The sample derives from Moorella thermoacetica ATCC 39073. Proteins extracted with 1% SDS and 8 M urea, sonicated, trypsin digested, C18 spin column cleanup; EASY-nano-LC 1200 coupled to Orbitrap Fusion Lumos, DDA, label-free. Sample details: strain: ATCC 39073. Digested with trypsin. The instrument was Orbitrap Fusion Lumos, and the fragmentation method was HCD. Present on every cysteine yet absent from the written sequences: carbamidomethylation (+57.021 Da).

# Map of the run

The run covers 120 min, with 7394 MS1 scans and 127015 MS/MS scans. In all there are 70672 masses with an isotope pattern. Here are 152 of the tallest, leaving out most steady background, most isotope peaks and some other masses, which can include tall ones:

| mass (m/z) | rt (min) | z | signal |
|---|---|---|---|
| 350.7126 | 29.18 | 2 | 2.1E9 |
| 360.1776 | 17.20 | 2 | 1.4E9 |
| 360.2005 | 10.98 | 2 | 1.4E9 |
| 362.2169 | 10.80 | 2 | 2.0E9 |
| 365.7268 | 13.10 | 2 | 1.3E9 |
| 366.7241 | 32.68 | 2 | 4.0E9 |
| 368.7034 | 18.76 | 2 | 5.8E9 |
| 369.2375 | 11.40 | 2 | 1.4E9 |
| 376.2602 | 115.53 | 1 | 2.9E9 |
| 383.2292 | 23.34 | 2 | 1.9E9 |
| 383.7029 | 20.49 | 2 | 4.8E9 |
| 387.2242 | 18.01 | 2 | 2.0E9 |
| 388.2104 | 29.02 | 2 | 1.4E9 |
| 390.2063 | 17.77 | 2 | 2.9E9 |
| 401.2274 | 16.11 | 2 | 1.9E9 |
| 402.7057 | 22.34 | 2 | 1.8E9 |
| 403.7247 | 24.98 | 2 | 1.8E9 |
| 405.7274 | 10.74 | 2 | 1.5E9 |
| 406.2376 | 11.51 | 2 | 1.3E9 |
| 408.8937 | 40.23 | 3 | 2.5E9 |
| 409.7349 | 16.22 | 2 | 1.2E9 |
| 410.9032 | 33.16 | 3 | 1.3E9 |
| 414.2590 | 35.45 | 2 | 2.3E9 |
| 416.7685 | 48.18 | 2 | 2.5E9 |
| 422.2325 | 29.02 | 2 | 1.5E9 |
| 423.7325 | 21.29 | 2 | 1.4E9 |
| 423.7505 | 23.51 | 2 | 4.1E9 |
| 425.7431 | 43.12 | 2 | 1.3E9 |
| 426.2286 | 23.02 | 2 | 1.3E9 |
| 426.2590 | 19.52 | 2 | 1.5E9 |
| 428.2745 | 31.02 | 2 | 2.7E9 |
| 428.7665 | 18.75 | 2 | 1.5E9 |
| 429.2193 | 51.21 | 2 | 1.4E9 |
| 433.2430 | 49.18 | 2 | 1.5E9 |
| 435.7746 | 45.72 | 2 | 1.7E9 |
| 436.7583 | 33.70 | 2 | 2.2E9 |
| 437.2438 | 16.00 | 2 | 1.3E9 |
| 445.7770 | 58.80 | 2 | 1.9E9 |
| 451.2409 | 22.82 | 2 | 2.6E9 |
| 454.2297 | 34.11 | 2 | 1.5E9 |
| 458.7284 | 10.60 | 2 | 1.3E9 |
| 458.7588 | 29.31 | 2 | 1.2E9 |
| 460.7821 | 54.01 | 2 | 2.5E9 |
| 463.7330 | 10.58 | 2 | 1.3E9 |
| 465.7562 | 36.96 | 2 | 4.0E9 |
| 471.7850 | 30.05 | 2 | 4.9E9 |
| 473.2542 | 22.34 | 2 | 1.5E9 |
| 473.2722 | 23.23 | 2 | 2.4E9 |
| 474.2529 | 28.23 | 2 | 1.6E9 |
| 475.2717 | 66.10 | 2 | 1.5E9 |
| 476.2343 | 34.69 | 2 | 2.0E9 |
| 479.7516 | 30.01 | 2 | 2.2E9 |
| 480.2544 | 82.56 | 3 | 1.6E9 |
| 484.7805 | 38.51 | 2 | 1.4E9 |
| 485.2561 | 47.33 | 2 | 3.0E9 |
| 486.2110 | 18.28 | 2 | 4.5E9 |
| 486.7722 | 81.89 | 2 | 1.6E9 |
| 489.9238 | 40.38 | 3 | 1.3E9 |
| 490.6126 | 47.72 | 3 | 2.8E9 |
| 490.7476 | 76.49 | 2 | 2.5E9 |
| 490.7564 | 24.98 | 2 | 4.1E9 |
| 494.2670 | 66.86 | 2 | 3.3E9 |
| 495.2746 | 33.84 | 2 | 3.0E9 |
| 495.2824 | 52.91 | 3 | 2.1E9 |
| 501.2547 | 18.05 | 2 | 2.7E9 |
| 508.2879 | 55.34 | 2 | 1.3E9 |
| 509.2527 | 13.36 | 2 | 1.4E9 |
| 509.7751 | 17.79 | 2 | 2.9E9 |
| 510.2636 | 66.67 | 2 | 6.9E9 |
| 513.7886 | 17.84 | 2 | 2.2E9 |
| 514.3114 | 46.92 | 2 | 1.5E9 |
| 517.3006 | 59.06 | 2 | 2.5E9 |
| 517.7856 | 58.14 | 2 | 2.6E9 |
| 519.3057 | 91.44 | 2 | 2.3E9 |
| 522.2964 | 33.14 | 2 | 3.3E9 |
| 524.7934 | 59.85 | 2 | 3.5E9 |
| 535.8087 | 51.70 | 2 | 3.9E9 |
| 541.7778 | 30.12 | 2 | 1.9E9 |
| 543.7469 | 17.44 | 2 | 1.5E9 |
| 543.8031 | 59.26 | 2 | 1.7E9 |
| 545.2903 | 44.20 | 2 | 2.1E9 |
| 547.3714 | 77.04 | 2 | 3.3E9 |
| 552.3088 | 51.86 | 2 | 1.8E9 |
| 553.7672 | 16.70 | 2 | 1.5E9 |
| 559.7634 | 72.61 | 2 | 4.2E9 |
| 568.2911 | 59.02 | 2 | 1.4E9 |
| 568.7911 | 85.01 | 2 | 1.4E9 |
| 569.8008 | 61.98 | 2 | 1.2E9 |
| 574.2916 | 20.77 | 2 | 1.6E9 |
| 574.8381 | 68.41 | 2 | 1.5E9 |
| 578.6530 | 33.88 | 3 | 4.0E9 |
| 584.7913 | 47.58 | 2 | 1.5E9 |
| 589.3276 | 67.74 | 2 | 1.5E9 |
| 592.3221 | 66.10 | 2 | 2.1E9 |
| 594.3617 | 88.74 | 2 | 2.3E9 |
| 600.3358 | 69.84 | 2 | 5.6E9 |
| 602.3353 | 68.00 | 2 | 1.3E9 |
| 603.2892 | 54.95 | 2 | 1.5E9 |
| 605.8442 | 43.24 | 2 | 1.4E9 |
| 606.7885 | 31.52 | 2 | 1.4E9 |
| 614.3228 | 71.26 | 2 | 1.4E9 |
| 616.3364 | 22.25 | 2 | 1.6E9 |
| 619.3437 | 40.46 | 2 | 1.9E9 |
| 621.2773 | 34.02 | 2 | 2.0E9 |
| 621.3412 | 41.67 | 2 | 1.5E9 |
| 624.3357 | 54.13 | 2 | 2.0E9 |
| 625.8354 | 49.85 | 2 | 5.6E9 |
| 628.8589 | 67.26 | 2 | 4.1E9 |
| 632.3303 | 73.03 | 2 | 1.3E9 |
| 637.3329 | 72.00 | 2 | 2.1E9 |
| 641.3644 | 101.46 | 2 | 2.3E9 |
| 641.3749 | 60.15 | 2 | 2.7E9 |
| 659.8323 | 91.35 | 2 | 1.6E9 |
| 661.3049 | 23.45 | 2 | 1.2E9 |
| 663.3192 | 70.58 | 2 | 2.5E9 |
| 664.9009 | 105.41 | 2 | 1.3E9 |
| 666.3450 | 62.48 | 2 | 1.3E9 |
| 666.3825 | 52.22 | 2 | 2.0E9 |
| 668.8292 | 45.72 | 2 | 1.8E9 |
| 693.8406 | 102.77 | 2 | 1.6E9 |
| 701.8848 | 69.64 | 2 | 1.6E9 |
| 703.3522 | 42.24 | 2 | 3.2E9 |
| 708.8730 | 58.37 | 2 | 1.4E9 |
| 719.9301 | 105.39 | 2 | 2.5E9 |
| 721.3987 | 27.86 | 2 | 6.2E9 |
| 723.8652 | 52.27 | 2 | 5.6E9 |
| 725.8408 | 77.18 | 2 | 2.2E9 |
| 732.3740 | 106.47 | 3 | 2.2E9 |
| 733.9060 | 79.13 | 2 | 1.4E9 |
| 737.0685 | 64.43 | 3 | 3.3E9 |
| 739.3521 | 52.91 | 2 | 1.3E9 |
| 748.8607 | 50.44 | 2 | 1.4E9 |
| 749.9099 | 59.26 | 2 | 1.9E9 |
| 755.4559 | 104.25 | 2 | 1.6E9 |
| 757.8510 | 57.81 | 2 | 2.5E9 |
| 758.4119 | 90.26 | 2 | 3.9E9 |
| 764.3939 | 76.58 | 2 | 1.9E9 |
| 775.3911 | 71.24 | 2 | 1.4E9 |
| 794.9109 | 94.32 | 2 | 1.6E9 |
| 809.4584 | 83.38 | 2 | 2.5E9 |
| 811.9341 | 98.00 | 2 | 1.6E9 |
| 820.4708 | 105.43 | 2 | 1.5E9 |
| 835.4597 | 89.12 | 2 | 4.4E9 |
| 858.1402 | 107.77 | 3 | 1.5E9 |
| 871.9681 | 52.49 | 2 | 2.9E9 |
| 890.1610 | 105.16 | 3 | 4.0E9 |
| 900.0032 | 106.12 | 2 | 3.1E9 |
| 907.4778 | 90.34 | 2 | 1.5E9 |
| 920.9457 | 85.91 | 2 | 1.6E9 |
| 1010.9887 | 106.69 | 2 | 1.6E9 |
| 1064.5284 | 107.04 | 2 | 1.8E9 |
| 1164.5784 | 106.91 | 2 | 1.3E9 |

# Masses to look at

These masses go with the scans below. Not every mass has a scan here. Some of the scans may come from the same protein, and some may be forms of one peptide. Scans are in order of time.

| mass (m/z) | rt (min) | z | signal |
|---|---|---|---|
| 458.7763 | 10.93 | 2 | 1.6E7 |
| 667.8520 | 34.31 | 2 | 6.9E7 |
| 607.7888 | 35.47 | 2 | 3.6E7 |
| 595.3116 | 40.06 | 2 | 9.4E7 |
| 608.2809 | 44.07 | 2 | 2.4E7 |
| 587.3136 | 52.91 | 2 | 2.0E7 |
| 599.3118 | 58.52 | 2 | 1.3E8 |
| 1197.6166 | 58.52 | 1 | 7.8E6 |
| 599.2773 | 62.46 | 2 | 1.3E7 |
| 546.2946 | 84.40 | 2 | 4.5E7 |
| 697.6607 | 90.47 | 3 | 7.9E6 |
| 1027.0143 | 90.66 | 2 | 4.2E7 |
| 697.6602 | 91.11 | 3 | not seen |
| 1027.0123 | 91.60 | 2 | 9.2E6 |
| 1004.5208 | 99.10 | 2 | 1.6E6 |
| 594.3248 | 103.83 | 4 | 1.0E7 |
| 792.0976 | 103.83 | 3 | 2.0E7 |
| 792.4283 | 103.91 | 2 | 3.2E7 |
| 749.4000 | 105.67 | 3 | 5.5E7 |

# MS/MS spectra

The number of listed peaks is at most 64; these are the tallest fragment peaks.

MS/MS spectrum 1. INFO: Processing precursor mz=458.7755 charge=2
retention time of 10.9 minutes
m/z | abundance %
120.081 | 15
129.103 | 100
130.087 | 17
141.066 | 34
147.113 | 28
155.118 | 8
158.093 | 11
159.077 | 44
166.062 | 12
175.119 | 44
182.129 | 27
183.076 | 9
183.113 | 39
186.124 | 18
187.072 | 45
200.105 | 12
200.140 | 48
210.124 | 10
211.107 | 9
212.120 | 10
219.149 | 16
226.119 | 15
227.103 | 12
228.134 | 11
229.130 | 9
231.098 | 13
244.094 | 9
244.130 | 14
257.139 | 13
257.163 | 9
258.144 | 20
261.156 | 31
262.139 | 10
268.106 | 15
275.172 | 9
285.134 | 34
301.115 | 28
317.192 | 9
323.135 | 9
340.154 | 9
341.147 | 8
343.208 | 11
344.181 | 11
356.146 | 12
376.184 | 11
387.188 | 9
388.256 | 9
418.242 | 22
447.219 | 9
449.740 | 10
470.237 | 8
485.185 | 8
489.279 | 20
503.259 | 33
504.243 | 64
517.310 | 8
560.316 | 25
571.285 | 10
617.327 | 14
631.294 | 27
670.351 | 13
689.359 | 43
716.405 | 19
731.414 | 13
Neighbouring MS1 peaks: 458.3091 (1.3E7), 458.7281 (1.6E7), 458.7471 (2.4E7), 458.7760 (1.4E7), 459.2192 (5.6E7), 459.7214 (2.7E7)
Proposed sequence: GKTEILQK [0.60]; alternatively something else [0.40]
Annotation:
y1-H2O: 129.10
y1: 147.11
y2-NH3: 258.14
b2: 186.12
y1-NH3: 130.09
y2: 275.17
y3: 388.26
y2-H2O: 257.16
Probable second peptide in the scan: QVEAATAAR [z=2] - y1 175.12, b2 228.13, y3 317.19, y4 418.24, y5 489.28, y6 560.32, y7 689.36

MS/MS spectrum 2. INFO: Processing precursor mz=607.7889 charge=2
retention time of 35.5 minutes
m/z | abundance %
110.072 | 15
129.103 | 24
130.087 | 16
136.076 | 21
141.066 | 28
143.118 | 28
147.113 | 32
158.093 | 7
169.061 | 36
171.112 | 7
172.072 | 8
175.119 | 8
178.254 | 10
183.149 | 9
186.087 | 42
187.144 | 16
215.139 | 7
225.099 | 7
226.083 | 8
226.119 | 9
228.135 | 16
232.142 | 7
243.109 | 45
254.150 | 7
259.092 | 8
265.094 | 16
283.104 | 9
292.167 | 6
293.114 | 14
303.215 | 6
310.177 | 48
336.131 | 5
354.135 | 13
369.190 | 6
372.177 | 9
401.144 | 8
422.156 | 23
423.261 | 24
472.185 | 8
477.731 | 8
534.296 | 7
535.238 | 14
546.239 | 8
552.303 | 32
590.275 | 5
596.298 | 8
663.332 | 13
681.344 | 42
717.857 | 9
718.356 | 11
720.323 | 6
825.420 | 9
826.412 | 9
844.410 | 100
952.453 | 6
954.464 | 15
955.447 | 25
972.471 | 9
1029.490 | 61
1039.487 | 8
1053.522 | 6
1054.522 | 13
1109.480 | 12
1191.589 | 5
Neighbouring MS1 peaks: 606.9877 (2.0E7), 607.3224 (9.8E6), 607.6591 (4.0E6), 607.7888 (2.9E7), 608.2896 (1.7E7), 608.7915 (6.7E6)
Proposed sequence: ANGQYEELYK [0.99]
Annotation:
y6: 844.41
y8: 1029.49
y2: 310.18
b3: 243.11
b2: 186.09
y5: 681.34
b2-NH3: 169.06
y4: 552.30
y1: 147.11
y7-NH3: 955.45
y1-H2O: 129.10
y3: 423.26
internal YEE: 422.16
Imm-Y: 136.08
y1-NH3: 130.09
y7-H2O: 954.46
internal YE: 293.11
internal YEEL: 535.24
y5-H2O: 663.33
internal EEL: 372.18
y7: 972.47
b3-NH3: 226.08
internal EE: 259.09
y7-H2O²⁺: 477.73
internal NG: 172.07
y4-H2O: 534.30
a2: 158.09
b3-H2O: 225.10
y2-H2O: 292.17

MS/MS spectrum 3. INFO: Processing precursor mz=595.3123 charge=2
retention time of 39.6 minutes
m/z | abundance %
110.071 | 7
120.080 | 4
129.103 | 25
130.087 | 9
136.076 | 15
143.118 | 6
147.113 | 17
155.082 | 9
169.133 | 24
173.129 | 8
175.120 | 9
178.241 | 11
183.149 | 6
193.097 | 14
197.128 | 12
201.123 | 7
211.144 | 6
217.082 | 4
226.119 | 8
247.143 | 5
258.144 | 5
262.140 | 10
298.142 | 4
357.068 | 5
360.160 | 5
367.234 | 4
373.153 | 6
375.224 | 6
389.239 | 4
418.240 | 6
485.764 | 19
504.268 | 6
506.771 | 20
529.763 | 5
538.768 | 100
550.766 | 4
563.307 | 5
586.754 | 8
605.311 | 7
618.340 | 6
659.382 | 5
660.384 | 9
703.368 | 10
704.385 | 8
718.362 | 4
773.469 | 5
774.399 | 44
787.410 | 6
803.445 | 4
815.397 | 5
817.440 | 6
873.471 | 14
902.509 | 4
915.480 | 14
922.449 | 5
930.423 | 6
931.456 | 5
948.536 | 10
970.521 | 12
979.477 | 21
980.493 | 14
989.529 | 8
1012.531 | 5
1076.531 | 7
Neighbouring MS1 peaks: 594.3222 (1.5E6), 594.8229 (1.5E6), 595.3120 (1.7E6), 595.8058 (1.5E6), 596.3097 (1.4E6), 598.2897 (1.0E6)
Proposed sequence: IPGAM[Oxidation]VTELDK [0.99]
Annotation:
y10²⁺: 538.77
y1-H2O: 129.10
y9: 979.48
y10-CH4SO²⁺: 506.77
y1: 147.11
y9-CH4SO: 915.48
y2: 262.14
y1-NH3: 130.09
y6: 704.39
internal PGA: 226.12
y5: 605.31
y10: 1076.53
internal PGAM[Oxidation]: 373.15
a2: 183.15
y3: 375.22
y4: 504.27
b2: 211.14
p-CH4SO²⁺: 563.31
y10-CH4SO: 1012.53
y8: 922.45
b8: 815.40
y10-H2O²⁺: 529.76
Probable second peptide in the scan: GYPVAAQDLEK [z=2] - y3 389.24, y7 774.40, y8 873.47, y9 970.52

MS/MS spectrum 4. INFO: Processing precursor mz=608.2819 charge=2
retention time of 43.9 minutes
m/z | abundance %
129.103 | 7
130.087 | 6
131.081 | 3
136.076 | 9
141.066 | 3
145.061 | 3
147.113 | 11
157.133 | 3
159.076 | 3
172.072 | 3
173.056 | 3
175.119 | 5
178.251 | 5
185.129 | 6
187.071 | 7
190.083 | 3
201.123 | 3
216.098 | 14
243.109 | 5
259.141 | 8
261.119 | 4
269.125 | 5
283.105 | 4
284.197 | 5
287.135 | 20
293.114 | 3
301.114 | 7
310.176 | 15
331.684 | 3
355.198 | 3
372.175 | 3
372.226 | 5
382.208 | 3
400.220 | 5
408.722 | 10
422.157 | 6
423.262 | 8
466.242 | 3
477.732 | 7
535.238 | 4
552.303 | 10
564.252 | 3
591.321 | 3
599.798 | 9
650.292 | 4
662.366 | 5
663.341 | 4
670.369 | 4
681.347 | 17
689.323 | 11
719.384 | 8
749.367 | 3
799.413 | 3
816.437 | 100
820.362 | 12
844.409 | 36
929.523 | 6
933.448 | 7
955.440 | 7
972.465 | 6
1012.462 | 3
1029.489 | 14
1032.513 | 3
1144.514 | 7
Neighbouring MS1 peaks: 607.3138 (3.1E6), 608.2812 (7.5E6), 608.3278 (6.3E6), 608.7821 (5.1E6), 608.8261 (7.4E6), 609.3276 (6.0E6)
Against scan 2, the neutral mass is about 0.99 Da heavier. Shared peaks include scan 2's y1, y2, y3, y4, y5, y6, y7 and y8. Shifted by that mass: that scan's b2 to 187.07.
Proposed sequence: AN[Deamidated]GQYEELYK [0.99]
Annotation:
y6: 844.41
y5: 681.35
y2: 310.18
y8: 1029.49
a3: 216.10
y1: 147.11
y4: 552.30
Imm-Y: 136.08
y3: 423.26
b2: 187.07
y1-H2O: 129.10
y7-NH3: 955.44
y9: 1144.51
y7-H2O²⁺: 477.73
internal N[Deamidated]GQ: 301.11
internal YEE: 422.16
y7: 972.47
y1-NH3: 130.09
y5-H2O: 663.34
internal YEEL: 535.24
y8-NH3: 1012.46
y9-NH3²⁺: 564.25
a2: 159.08
internal EEL: 372.18

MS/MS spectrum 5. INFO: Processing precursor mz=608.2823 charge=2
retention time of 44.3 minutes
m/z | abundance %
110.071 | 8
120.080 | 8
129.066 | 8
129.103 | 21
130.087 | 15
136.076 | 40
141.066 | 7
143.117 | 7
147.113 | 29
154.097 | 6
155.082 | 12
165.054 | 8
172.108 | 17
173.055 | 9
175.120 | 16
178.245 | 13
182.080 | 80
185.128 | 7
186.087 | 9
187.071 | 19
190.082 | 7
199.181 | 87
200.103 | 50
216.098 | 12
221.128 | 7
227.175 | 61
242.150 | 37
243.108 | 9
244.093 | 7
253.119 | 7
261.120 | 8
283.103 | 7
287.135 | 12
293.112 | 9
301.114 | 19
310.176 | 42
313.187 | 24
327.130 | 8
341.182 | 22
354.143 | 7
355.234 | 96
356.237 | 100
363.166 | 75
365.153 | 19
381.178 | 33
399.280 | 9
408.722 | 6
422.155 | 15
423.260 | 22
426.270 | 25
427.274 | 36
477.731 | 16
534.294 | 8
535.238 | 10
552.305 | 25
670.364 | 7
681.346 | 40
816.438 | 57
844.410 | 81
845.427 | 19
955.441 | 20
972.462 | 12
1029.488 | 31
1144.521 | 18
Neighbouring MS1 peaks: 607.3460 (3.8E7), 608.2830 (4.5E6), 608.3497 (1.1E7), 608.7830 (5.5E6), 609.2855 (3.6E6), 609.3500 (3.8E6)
Same precursor as scan 4 and at about the same time. Recurring here: that scan's y2, y3, y4, y5, y6, y7, y8 and y9.
Proposed sequence: AN[Deamidated]GQYEELYK [0.99]
Annotation:
y6: 844.41
y2: 310.18
Imm-Y: 136.08
y5: 681.35
y8: 1029.49
y1: 147.11
y4: 552.31
y3: 423.26
y1-H2O: 129.10
y7-NH3: 955.44
internal N[Deamidated]GQ: 301.11
b2: 187.07
y9: 1144.52
y7-H2O²⁺: 477.73
y1-NH3: 130.09
internal YEE: 422.16
y7: 972.46
a3: 216.10
internal YEEL: 535.24
y4-H2O: 534.29
b3: 244.09
b4-H2O: 354.14

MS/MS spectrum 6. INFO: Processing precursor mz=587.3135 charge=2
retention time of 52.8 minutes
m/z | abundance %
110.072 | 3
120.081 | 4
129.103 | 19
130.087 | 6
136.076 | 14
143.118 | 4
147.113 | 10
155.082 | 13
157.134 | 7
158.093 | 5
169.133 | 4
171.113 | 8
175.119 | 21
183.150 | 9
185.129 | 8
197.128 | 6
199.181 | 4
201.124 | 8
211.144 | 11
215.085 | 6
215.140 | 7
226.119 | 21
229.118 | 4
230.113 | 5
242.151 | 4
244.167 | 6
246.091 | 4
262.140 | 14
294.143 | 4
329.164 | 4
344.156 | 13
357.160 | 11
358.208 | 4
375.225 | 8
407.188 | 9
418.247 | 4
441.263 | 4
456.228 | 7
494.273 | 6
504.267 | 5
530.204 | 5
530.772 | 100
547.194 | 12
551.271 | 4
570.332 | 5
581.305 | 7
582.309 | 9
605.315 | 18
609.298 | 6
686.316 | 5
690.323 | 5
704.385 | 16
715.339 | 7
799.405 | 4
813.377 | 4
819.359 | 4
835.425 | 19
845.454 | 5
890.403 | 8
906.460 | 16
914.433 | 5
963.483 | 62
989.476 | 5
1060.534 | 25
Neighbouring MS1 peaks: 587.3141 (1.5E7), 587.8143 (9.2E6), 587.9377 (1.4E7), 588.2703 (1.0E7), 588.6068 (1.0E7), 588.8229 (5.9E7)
Against scan 3, this peptide measures about 16.00 Da lighter. The peaks in common include that scan's b2, y1, y2, y3, y4, y5 and y6. Shifted by that mass, divided by the ion's charge: that scan's b8 to 799.41, y8 to 906.46, y9 to 963.48, y10 to 1060.53, y10²⁺ to 530.77.
Proposed sequence: IPGAMVTELDK [0.99]
Annotation:
y10²⁺: 530.77
y9: 963.48
y10: 1060.53
internal PGA: 226.12
y1-H2O: 129.10
y7: 835.43
y5: 605.32
y8: 906.46
y6: 704.39
y2: 262.14
internal PG: 155.08
b2: 211.14
internal PGAM: 357.16
y1: 147.11
a2: 183.15
y3: 375.23
internal VT: 201.12
internal PGAMV: 456.23
y1-NH3: 130.09
y4: 504.27
internal LD: 229.12
b8: 799.41

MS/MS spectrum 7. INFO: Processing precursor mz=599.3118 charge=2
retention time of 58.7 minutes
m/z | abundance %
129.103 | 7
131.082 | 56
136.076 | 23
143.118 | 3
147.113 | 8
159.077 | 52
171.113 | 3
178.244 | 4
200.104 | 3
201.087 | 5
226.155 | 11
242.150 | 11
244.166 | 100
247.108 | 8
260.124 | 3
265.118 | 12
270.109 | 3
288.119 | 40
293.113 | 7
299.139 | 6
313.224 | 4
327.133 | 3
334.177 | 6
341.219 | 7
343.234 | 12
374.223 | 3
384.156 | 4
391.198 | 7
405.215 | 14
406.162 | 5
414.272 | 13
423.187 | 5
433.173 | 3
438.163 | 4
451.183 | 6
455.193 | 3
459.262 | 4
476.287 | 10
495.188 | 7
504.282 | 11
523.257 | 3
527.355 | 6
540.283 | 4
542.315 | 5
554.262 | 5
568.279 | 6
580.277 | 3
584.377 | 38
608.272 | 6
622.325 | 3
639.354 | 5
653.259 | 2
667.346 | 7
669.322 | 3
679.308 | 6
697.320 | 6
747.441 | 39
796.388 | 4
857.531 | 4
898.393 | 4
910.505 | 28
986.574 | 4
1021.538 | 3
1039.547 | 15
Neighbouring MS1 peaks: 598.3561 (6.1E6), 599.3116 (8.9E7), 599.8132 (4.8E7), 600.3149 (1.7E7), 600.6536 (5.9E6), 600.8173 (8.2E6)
Proposed sequence: SAEYYGIAVPK [0.99]
Annotation:
y2: 244.17
a2: 131.08
b2: 159.08
b3: 288.12
y7: 747.44
y6: 584.38
y8: 910.51
Imm-Y: 136.08
y9: 1039.55
internal YGIA: 405.22
y4: 414.27
y3: 343.23
internal EY-CO: 265.12
internal GIA: 242.15
y2-H2O: 226.16
y1: 147.11
internal EY: 293.11
y1-H2O: 129.10
internal GIAV: 341.22
b4: 451.18
internal YGI: 334.18
y5: 527.36
internal YY-CO: 299.14
internal AE: 201.09
a4: 423.19
internal YYG: 384.16
y7²⁺: 374.22
b3-H2O: 270.11
a3: 260.12
b4-H2O: 433.17
internal YY: 327.13
y9-H2O: 1021.54
internal GI: 171.11
internal GI-CO: 143.12
b6-H2O: 653.26

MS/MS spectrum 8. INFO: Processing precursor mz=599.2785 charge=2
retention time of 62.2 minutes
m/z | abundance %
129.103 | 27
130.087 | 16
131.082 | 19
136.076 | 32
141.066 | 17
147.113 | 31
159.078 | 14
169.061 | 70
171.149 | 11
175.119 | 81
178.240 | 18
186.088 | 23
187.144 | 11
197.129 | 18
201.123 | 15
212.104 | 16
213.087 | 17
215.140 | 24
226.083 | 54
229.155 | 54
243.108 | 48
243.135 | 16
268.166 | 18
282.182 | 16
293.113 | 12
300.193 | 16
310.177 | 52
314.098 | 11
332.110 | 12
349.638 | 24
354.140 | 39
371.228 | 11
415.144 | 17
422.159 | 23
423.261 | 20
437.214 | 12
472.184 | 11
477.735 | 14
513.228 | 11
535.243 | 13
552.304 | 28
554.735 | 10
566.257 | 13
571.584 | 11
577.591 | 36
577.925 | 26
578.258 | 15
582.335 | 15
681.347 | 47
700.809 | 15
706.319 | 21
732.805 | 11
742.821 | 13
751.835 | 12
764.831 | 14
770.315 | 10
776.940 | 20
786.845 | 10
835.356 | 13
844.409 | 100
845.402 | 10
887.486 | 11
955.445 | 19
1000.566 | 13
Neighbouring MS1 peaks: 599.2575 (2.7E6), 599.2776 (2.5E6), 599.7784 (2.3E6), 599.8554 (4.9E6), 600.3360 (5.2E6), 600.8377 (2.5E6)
Proposed sequence: ANGQ[Ammonia-loss]YEELYK [0.45]; alternatively AN[Ammonia-loss]GQYEELYK [0.30]; alternatively something else [0.25]
Annotation, taking the likeliest candidate:
y6: 844.41
b2-NH3: 169.06
b3-NH3: 226.08
y2: 310.18
b3: 243.11
y5: 681.35
b4: 354.14
Imm-Y: 136.08
y1: 147.11
y4: 552.30
y1-H2O: 129.10
b2: 186.09
internal YEE: 422.16
y3: 423.26
y7: 955.45
y1-NH3: 130.09
internal YEEL: 535.24

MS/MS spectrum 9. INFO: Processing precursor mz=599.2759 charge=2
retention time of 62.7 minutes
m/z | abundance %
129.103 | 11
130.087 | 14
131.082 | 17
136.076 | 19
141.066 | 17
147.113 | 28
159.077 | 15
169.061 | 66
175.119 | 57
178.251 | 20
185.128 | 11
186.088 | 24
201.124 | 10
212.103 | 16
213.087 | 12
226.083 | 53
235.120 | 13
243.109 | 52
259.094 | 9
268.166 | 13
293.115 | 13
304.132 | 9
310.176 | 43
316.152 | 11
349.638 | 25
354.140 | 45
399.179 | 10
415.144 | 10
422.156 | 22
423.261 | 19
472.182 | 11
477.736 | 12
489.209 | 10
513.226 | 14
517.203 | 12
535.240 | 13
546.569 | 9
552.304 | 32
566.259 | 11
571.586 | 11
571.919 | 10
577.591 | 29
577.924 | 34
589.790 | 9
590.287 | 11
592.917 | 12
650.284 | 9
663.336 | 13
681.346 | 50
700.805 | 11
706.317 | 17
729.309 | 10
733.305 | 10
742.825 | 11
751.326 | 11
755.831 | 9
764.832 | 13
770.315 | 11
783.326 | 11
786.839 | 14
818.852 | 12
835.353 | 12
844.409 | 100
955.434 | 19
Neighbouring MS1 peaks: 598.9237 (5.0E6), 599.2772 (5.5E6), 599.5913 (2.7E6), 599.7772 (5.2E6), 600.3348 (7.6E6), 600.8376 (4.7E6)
Proposed sequence: unidentified

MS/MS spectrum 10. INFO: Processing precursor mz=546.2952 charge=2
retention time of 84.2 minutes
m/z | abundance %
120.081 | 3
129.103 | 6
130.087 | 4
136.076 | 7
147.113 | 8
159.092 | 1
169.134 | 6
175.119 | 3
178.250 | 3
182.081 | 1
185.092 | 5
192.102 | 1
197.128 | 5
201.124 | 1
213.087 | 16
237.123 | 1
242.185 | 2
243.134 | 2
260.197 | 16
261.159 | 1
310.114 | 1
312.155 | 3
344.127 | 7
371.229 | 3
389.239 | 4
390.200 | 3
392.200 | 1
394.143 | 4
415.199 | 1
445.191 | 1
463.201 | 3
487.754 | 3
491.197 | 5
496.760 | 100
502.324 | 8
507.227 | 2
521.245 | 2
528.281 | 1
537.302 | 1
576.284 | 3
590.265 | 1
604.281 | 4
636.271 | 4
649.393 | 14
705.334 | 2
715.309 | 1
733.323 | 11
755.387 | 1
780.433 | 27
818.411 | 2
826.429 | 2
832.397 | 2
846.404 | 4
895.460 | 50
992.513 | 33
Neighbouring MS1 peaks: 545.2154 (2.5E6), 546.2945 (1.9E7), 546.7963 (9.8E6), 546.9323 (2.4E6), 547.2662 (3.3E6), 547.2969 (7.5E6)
Proposed sequence: VPDMFLELK [0.99]
Annotation:
y8²⁺: 496.76
y7: 895.46
y8: 992.51
y6: 780.43
y2: 260.20
internal PD: 213.09
y5: 649.39
internal PDMFLE: 733.32
y1: 147.11
y4: 502.32
internal PDM: 344.13
a2: 169.13
y1-H2O: 129.10
internal PD-CO: 185.09
internal PDMF: 491.20
b2: 197.13
y3: 389.24
internal DMF: 394.14
internal PDMFL: 604.28
y1-NH3: 130.09
y3-H2O: 371.23
y8-H2O²⁺: 487.75
Imm-F: 120.08
b3: 312.16
internal FLE: 390.20
internal DMFL: 507.23
b7: 832.40
internal LE: 243.13
internal MFLE: 521.25
y2-H2O: 242.19
b5: 590.27
internal FL: 261.16
internal MFL: 392.20

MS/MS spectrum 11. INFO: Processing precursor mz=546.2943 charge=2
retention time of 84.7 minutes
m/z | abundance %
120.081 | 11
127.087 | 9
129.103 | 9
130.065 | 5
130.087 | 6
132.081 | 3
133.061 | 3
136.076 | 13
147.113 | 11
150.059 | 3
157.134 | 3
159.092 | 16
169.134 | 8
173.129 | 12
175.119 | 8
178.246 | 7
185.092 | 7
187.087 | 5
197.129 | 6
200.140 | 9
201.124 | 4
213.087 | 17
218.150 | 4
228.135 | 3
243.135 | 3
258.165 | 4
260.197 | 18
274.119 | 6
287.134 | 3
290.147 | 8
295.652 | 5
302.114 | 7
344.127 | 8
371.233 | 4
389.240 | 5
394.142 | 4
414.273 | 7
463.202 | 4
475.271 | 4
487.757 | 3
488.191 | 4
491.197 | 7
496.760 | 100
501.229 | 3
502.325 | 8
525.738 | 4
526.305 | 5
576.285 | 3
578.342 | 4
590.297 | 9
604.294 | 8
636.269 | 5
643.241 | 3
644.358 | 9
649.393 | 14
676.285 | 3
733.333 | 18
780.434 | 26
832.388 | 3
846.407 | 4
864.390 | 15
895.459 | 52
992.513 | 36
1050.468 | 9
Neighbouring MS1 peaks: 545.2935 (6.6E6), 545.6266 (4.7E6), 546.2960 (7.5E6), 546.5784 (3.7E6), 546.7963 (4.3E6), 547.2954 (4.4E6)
The same precursor as scan 10 and at about the same time. Recurring here: scan 10's y2, y3, y4, y5, y6, y7, y8 and y8²⁺.
Proposed sequence: VPDMFLELK [0.99]
Annotation:
y8²⁺: 496.76
y7: 895.46
y8: 992.51
y6: 780.43
y2: 260.20
internal PD: 213.09
y5: 649.39
y1: 147.11
Imm-F: 120.08
y1-H2O: 129.10
y4: 502.33
a2: 169.13
internal PDM: 344.13
internal PDMF: 491.20
internal PD-CO: 185.09
b2: 197.13
y1-NH3: 130.09
y3: 389.24
internal DMF: 394.14
y3-H2O: 371.23
y8-H2O²⁺: 487.76
internal LE: 243.14
b7: 832.39

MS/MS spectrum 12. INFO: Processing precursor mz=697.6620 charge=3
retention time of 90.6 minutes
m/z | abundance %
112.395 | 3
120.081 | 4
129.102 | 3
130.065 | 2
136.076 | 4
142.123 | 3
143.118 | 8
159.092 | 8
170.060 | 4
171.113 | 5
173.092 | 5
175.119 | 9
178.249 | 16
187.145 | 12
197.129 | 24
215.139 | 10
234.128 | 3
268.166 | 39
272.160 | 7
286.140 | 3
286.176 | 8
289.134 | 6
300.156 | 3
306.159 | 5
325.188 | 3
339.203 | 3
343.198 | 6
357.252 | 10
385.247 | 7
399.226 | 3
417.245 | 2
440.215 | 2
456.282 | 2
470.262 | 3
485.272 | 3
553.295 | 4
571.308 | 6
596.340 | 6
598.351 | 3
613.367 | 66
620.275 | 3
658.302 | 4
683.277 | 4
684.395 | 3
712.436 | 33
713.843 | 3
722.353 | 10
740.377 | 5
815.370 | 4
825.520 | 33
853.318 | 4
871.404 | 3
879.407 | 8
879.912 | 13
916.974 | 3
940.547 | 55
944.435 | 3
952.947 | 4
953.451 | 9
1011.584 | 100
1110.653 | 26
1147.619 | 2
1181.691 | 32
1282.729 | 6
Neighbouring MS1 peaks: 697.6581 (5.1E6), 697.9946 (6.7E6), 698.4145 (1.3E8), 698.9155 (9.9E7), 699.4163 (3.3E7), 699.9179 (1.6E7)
Proposed sequence: WFGQEPPAFLPGEPPQQK, carrying a calcium ion in place of two protons (+37.947 Da) at an undetermined site [0.30]; alternatively something else [0.70]
Annotation:
y16²⁺+i: 879.91
y13²⁺: 722.35
Imm-W: 159.09
y16²⁺: 879.41
a2: 306.16
y17²⁺: 952.95
Imm-F: 120.08
y13-NH3²⁺: 713.84
y17-NH3²⁺: 944.44
y1-H2O: 129.10

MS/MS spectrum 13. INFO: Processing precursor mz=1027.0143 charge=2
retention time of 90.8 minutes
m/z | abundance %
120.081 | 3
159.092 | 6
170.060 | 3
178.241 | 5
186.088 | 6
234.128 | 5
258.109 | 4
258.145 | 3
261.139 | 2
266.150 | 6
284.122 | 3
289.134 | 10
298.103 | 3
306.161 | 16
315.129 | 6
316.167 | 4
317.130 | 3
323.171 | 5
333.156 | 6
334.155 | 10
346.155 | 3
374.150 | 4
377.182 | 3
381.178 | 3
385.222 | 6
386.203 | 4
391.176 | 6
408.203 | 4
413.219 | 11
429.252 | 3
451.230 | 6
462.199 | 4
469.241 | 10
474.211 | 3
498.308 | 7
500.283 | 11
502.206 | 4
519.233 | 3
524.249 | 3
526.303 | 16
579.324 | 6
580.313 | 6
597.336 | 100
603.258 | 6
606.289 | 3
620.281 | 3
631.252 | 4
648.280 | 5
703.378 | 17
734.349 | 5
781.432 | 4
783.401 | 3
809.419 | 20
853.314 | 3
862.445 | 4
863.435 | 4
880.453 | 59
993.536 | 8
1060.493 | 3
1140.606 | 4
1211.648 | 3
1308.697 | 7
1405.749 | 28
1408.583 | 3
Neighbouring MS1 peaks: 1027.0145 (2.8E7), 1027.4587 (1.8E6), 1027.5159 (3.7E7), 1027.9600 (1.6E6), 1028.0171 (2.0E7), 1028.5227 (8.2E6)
Proposed sequence: WFGQEPPAFLPGEPPQQK [0.99]
Annotation:
y5: 597.34
y8: 880.45
y13: 1405.75
y13²⁺: 703.38
internal PPAFL: 526.30
a2: 306.16
y4: 500.28
internal PPAF: 413.22
b2: 334.16
y9: 993.54
y12: 1308.70
internal PPQQ: 451.23
Imm-W: 159.09
y3-H2O: 385.22
b3: 391.18
internal GQE: 315.13
internal GQ: 186.09
y5-NH3: 580.31
internal PPA: 266.15
internal FGQ: 333.16
b5: 648.28
internal PPQ: 323.17
internal PAF: 316.17
b5-NH3: 631.25
b4-NH3: 502.21
internal QE: 258.11
y10: 1140.61
internal FGQE: 462.20
y3-NH3: 386.20
y8-NH3: 863.44
y8-H2O: 862.45
internal PGEP: 381.18
y7: 783.40
b4: 519.23
internal PGEPPQ: 606.29
y11: 1211.65
a5: 620.28
Imm-F: 120.08
internal PGE: 284.12
y2-NH3: 258.15
internal PAFL: 429.25
b9: 1060.49

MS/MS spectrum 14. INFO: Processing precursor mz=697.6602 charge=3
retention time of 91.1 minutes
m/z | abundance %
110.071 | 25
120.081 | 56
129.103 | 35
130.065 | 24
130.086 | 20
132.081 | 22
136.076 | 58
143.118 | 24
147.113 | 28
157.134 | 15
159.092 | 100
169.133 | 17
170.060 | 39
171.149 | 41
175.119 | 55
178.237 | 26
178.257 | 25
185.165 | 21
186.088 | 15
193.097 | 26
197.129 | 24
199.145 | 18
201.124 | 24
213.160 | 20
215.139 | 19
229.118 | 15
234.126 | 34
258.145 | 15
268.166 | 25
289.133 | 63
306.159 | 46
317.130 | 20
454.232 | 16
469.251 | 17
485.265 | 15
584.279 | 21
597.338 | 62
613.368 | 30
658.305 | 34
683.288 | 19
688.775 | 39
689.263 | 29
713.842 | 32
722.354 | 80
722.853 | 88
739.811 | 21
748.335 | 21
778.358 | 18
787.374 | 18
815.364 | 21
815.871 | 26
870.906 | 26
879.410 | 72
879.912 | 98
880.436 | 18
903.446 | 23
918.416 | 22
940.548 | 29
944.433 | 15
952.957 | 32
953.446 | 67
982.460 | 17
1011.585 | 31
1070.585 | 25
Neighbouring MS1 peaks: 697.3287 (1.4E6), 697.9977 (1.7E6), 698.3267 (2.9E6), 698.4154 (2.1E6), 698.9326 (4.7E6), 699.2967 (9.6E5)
Proposed sequence: WFGQEPPAFLPGEPPQQK + a calcium ion in place of two protons (+37.947 Da) (site open) [0.40]; alternatively something else [0.60]
Annotation:
Imm-W: 159.09
y16²⁺+i: 879.91
y13²⁺+i: 722.85
y13²⁺: 722.35
y16²⁺: 879.41
y5: 597.34
Imm-F: 120.08
a2: 306.16
y1-H2O: 129.10
y13-NH3²⁺: 713.84
y17²⁺: 952.96
y1: 147.11
y16-NH3²⁺: 870.91
internal LPG: 268.17
y8: 918.42
y1-NH3: 130.09
y14-NH3²⁺: 778.36
y17-NH3²⁺: 944.43
y2-NH3: 258.15

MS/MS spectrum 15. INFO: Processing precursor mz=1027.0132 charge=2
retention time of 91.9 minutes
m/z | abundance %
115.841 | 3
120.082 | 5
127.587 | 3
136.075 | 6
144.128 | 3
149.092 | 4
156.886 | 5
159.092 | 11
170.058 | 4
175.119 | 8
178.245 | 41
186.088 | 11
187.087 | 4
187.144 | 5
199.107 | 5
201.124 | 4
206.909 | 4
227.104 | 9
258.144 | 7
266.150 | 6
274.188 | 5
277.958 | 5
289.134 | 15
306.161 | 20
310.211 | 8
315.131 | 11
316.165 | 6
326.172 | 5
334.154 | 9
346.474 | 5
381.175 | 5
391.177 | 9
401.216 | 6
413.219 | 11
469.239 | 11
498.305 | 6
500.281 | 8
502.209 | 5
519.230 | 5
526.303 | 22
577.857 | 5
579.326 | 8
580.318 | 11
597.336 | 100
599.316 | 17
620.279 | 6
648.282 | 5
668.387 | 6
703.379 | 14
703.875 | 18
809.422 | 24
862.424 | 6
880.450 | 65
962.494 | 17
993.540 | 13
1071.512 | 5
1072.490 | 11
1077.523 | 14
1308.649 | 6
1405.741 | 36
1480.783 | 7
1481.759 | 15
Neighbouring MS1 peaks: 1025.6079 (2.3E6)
The same precursor as scan 13. Shared peaks include that scan's b4, b5, y4, y5, y8, y9, y13 and y13²⁺.
Proposed sequence: WFGQEPPAFLPGEPPQQK [0.90]
Annotation:
y5: 597.34
y8: 880.45
y13: 1405.74
internal PPAFL: 526.30
a2: 306.16
y13²⁺+i: 703.88
y13²⁺: 703.38
y9: 993.54
internal PPAF: 413.22
internal GQ: 186.09
Imm-W: 159.09
internal GQE: 315.13
y5-NH3: 580.32
b2: 334.15
b3: 391.18
internal EP: 227.10
y4: 500.28
y2-NH3: 258.14
internal PAF: 316.17
internal PPA: 266.15
a5: 620.28
b4-NH3: 502.21
b4: 519.23
internal EP-CO: 199.11
b5: 648.28
internal PGEP: 381.18
Imm-F: 120.08

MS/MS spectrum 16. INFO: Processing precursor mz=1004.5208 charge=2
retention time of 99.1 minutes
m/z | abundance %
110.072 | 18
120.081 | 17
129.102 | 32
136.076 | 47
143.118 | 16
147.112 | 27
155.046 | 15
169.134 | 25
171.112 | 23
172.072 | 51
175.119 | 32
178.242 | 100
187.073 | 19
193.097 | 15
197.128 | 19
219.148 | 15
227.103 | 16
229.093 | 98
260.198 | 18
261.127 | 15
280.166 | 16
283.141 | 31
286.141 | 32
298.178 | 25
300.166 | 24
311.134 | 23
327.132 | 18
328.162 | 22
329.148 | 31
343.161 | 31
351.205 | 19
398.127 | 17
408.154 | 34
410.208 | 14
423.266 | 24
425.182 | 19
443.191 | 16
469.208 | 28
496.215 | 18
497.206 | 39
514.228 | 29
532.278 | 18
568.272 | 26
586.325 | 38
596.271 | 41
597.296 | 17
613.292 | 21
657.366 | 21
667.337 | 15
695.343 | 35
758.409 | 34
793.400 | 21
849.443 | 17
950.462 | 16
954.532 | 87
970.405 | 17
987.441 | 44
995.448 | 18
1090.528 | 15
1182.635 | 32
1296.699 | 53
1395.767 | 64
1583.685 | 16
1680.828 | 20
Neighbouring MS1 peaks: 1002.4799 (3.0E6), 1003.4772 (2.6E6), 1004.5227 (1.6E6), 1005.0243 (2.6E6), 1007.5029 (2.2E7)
Proposed sequence: NGGVDAVVNDLPVTAYYIK [0.99]
Annotation:
b3: 229.09
y8: 954.53
y12: 1395.77
y11: 1296.70
b2: 172.07
Imm-Y: 136.08
b7-NH3: 596.27
b6-NH3: 497.21
y4: 586.33
b8-NH3: 695.34
y6: 758.41
y1-H2O: 129.10
internal VDA: 286.14
y10: 1182.64
internal NDL: 343.16
internal VND: 329.15
b6: 514.23
y1: 147.11
internal PVT: 298.18
internal PV-CO: 169.13
y3: 423.27
a4: 300.17
b4-NH3: 311.13
internal AV: 171.11
b4: 328.16
y5: 657.37
b7: 613.29
internal PV: 197.13
b5-H2O: 425.18
internal DA: 187.07
internal YY: 327.13
internal PVTAY: 532.28
b6-H2O: 496.22
y2: 260.20
b5: 443.19
internal AV-CO: 143.12
internal PVT-H2O: 280.17
b2-NH3: 155.05

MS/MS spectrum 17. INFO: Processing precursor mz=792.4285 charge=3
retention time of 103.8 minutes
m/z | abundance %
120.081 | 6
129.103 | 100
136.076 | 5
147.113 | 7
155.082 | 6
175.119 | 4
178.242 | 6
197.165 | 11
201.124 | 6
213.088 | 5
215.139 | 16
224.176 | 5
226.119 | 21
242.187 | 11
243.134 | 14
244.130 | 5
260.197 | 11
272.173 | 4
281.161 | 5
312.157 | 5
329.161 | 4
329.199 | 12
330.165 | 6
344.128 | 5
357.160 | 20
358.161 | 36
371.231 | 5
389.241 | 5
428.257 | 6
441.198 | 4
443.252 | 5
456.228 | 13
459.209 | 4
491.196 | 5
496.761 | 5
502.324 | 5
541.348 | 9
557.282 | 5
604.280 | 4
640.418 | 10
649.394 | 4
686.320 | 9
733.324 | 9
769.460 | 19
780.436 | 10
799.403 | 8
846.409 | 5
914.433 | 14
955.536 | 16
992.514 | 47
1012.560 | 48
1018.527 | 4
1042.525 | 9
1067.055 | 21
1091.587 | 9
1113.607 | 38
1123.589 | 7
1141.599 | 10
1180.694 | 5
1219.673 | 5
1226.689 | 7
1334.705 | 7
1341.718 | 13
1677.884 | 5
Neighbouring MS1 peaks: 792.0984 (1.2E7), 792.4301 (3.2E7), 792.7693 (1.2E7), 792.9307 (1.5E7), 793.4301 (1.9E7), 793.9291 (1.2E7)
Proposed sequence: KIPGAMVTELDKVPDMFLELK with an M+1 precursor [0.99]
Annotation:
y1-H2O: 129.10
y8: 992.51
internal ELD: 358.16
internal PGA: 226.12
y19²⁺: 1067.06
internal PGAM: 357.16
internal PGAMV: 456.23
y2: 260.20
b2: 242.19
y6: 780.44
y9: 1091.59
internal PDMFLE: 733.32
y20²⁺: 1123.59
y11: 1334.71
y1: 147.11
Imm-F: 120.08
internal VTE: 330.17
y10: 1219.67
internal PDMF: 491.20
y14: 1677.88
y3: 389.24
y4: 502.32
internal VPD: 312.16
y3-H2O: 371.23
internal VTEL: 443.25
b2-H2O: 224.18
internal PDM: 344.13
y8²⁺: 496.76
internal PDMFL: 604.28
internal TELD: 459.21
y18²⁺: 1018.53
y5: 649.39

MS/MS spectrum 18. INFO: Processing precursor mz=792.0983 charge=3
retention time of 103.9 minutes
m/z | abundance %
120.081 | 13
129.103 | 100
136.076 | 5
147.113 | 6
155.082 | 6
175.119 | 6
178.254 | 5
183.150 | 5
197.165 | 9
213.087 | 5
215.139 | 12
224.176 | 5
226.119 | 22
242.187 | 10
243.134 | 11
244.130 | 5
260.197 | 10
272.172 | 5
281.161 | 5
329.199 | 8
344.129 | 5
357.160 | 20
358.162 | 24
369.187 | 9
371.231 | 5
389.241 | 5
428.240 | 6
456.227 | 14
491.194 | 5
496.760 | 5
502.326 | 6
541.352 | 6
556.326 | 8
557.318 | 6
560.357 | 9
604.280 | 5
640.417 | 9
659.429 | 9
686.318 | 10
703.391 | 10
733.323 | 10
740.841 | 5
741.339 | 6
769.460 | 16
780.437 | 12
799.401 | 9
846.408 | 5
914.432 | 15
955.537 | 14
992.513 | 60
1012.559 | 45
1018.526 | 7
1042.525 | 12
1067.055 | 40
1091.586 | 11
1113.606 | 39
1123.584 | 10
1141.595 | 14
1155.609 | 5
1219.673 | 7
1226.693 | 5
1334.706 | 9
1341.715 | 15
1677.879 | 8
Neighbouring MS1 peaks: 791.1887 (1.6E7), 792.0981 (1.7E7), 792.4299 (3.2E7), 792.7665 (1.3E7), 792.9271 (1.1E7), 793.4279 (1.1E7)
Relative to scan 10, the neutral mass is about 1282.70 Da heavier. Shared peaks include scan 10's y1, y2, y3, y4, y6, y8 and y8²⁺.
Proposed sequence: KIPGAMVTELDKVPDMFLELK [0.99]
Annotation:
y1-H2O: 129.10
y8: 992.51
y19²⁺: 1067.06
internal PGA: 226.12
internal PGAM: 357.16
internal PGAMV: 456.23
Imm-F: 120.08
y6: 780.44
y9: 1091.59
internal PDMFLE: 733.32
y2: 260.20
b2: 242.19
y11: 1334.71
y14: 1677.88
y18²⁺: 1018.53
y10: 1219.67
y1: 147.11
y4: 502.33
internal PDMF: 491.19
y3-H2O: 371.23
y3: 389.24
y8²⁺: 496.76
internal PDMFL: 604.28
internal PDM: 344.13
b2-H2O: 224.18
b11: 1155.61
Probable second peptide in the scan: LEDLTGWEVIVGPR [z=2] - y1 175.12, b2 243.13, y2 272.17, b3 358.16, y6 640.42, y7 769.46, y8 955.54, y9 1012.56, y10 1113.61, y11 1226.69, y12 1341.72

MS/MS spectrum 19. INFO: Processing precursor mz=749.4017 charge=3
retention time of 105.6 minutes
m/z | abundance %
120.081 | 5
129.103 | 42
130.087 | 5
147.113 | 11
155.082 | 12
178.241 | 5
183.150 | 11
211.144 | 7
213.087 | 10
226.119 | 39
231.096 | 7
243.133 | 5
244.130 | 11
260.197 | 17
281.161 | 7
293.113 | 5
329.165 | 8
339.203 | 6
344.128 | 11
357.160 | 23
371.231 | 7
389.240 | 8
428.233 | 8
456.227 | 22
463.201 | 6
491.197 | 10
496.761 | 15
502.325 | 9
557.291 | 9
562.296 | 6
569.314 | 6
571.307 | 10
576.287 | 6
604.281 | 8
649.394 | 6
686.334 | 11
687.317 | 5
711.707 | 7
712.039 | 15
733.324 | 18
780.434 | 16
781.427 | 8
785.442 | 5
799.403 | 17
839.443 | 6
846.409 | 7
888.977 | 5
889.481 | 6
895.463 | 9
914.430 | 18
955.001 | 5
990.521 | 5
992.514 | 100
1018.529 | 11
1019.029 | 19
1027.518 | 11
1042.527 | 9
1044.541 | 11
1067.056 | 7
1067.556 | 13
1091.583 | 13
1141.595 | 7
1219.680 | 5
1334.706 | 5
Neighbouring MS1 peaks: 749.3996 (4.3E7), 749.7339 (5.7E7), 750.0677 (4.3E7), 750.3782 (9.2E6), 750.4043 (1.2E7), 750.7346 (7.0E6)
Relative to scan 18, this peptide measures about 128.09 Da lighter. The peaks in common include that scan's y6, y8, y8²⁺, y9, y10, y11, y18²⁺ and y19²⁺. Shifted by that mass: scan 18's b11 to 1027.52 (b10 here).
Proposed sequence: IPGAMVTELDKVPDMFLELK [0.99]
Annotation:
y8: 992.51
y1-H2O: 129.10
internal PGA: 226.12
internal PGAM: 357.16
internal PGAMV: 456.23
y18²⁺+i: 1019.03
internal PDMFLE: 733.32
y2: 260.20
b8: 799.40
y6: 780.43
y19³⁺+i: 712.04
y8²⁺: 496.76
y9: 1091.58
y19²⁺+i: 1067.56
internal PG: 155.08
b10: 1027.52
y18²⁺: 1018.53
internal DK: 244.13
a2: 183.15
y1: 147.11
internal PDM: 344.13
internal PDMF: 491.20
internal PD: 213.09
y4: 502.33
y7: 895.46
internal PDMFL: 604.28
y3: 389.24
y19³⁺: 711.71
internal TE: 231.10
y19²⁺: 1067.06
b2: 211.14
y3-H2O: 371.23
b4: 339.20
y5: 649.39
b6: 569.31
y14²⁺: 839.44
y15²⁺+i: 889.48
internal EL: 243.13
Imm-F: 120.08
y11: 1334.71
y10: 1219.68
y1-NH3: 130.09
y15²⁺: 888.98

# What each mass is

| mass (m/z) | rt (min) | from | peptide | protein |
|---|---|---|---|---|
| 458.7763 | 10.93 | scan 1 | GKTEILQK (uncertain) | Amino acid ABC transporter substrate-binding protein, PAAT family (Q2RJE9), if the peptide is right |
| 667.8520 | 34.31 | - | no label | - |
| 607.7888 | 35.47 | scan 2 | ANGQYEELYK | Amino acid ABC transporter substrate-binding protein, PAAT family (Q2RJE9) |
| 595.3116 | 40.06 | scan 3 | IPGAM[Oxidation]VTELDK | Amino acid ABC transporter substrate-binding protein, PAAT family (Q2RJE9) |
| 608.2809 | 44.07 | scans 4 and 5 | AN[Deamidated]GQYEELYK | Amino acid ABC transporter substrate-binding protein, PAAT family (Q2RJE9) |
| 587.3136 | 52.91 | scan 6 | IPGAMVTELDK | Amino acid ABC transporter substrate-binding protein, PAAT family (Q2RJE9) |
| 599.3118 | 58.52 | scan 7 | SAEYYGIAVPK | Amino acid ABC transporter substrate-binding protein, PAAT family (Q2RJE9) |
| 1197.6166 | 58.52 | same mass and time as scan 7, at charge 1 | SAEYYGIAVPK | Amino acid ABC transporter substrate-binding protein, PAAT family (Q2RJE9) |
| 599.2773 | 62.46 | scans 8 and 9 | ANGQ[Ammonia-loss]YEELYK (only a guess) | Amino acid ABC transporter substrate-binding protein, PAAT family (Q2RJE9), if the peptide is right |
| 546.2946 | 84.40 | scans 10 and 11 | VPDMFLELK | Amino acid ABC transporter substrate-binding protein, PAAT family (Q2RJE9) |
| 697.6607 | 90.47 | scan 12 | WFGQEPPAFLPGEPPQQK, carrying a calcium ion in place of two protons (+37.947 Da) at an undetermined site (only a guess) | Amino acid ABC transporter substrate-binding protein, PAAT family (Q2RJE9), if the peptide is right |
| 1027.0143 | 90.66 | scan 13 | WFGQEPPAFLPGEPPQQK | Amino acid ABC transporter substrate-binding protein, PAAT family (Q2RJE9) |
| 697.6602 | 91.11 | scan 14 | WFGQEPPAFLPGEPPQQK plus a calcium ion in place of two protons (+37.947 Da), site not determined (only a guess) | Amino acid ABC transporter substrate-binding protein, PAAT family (Q2RJE9), if the peptide is right |
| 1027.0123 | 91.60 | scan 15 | WFGQEPPAFLPGEPPQQK | Amino acid ABC transporter substrate-binding protein, PAAT family (Q2RJE9) |
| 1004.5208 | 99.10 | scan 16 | NGGVDAVVNDLPVTAYYIK | Amino acid ABC transporter substrate-binding protein, PAAT family (Q2RJE9) |
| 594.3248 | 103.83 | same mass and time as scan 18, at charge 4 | KIPGAMVTELDKVPDMFLELK | Amino acid ABC transporter substrate-binding protein, PAAT family (Q2RJE9) |
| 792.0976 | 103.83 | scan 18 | KIPGAMVTELDKVPDMFLELK | Amino acid ABC transporter substrate-binding protein, PAAT family (Q2RJE9) |
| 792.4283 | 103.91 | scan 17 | KIPGAMVTELDKVPDMFLELK with an M+1 precursor | Amino acid ABC transporter substrate-binding protein, PAAT family (Q2RJE9) |
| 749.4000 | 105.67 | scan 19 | IPGAMVTELDKVPDMFLELK | Amino acid ABC transporter substrate-binding protein, PAAT family (Q2RJE9) |

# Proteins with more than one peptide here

- Scans 2, 3, 4, 5, 6, 7, 10, 11, 13, 15, 16, 17, 18 and 19: 8 peptides of Amino acid ABC transporter substrate-binding protein, PAAT family (Moth_1126, Q2RJE9). These scans cover residues 174-213, 227-237, 255-264 and 266-283 of its 284 residues. Scans 1, 8, 12 and 14 may belong here too.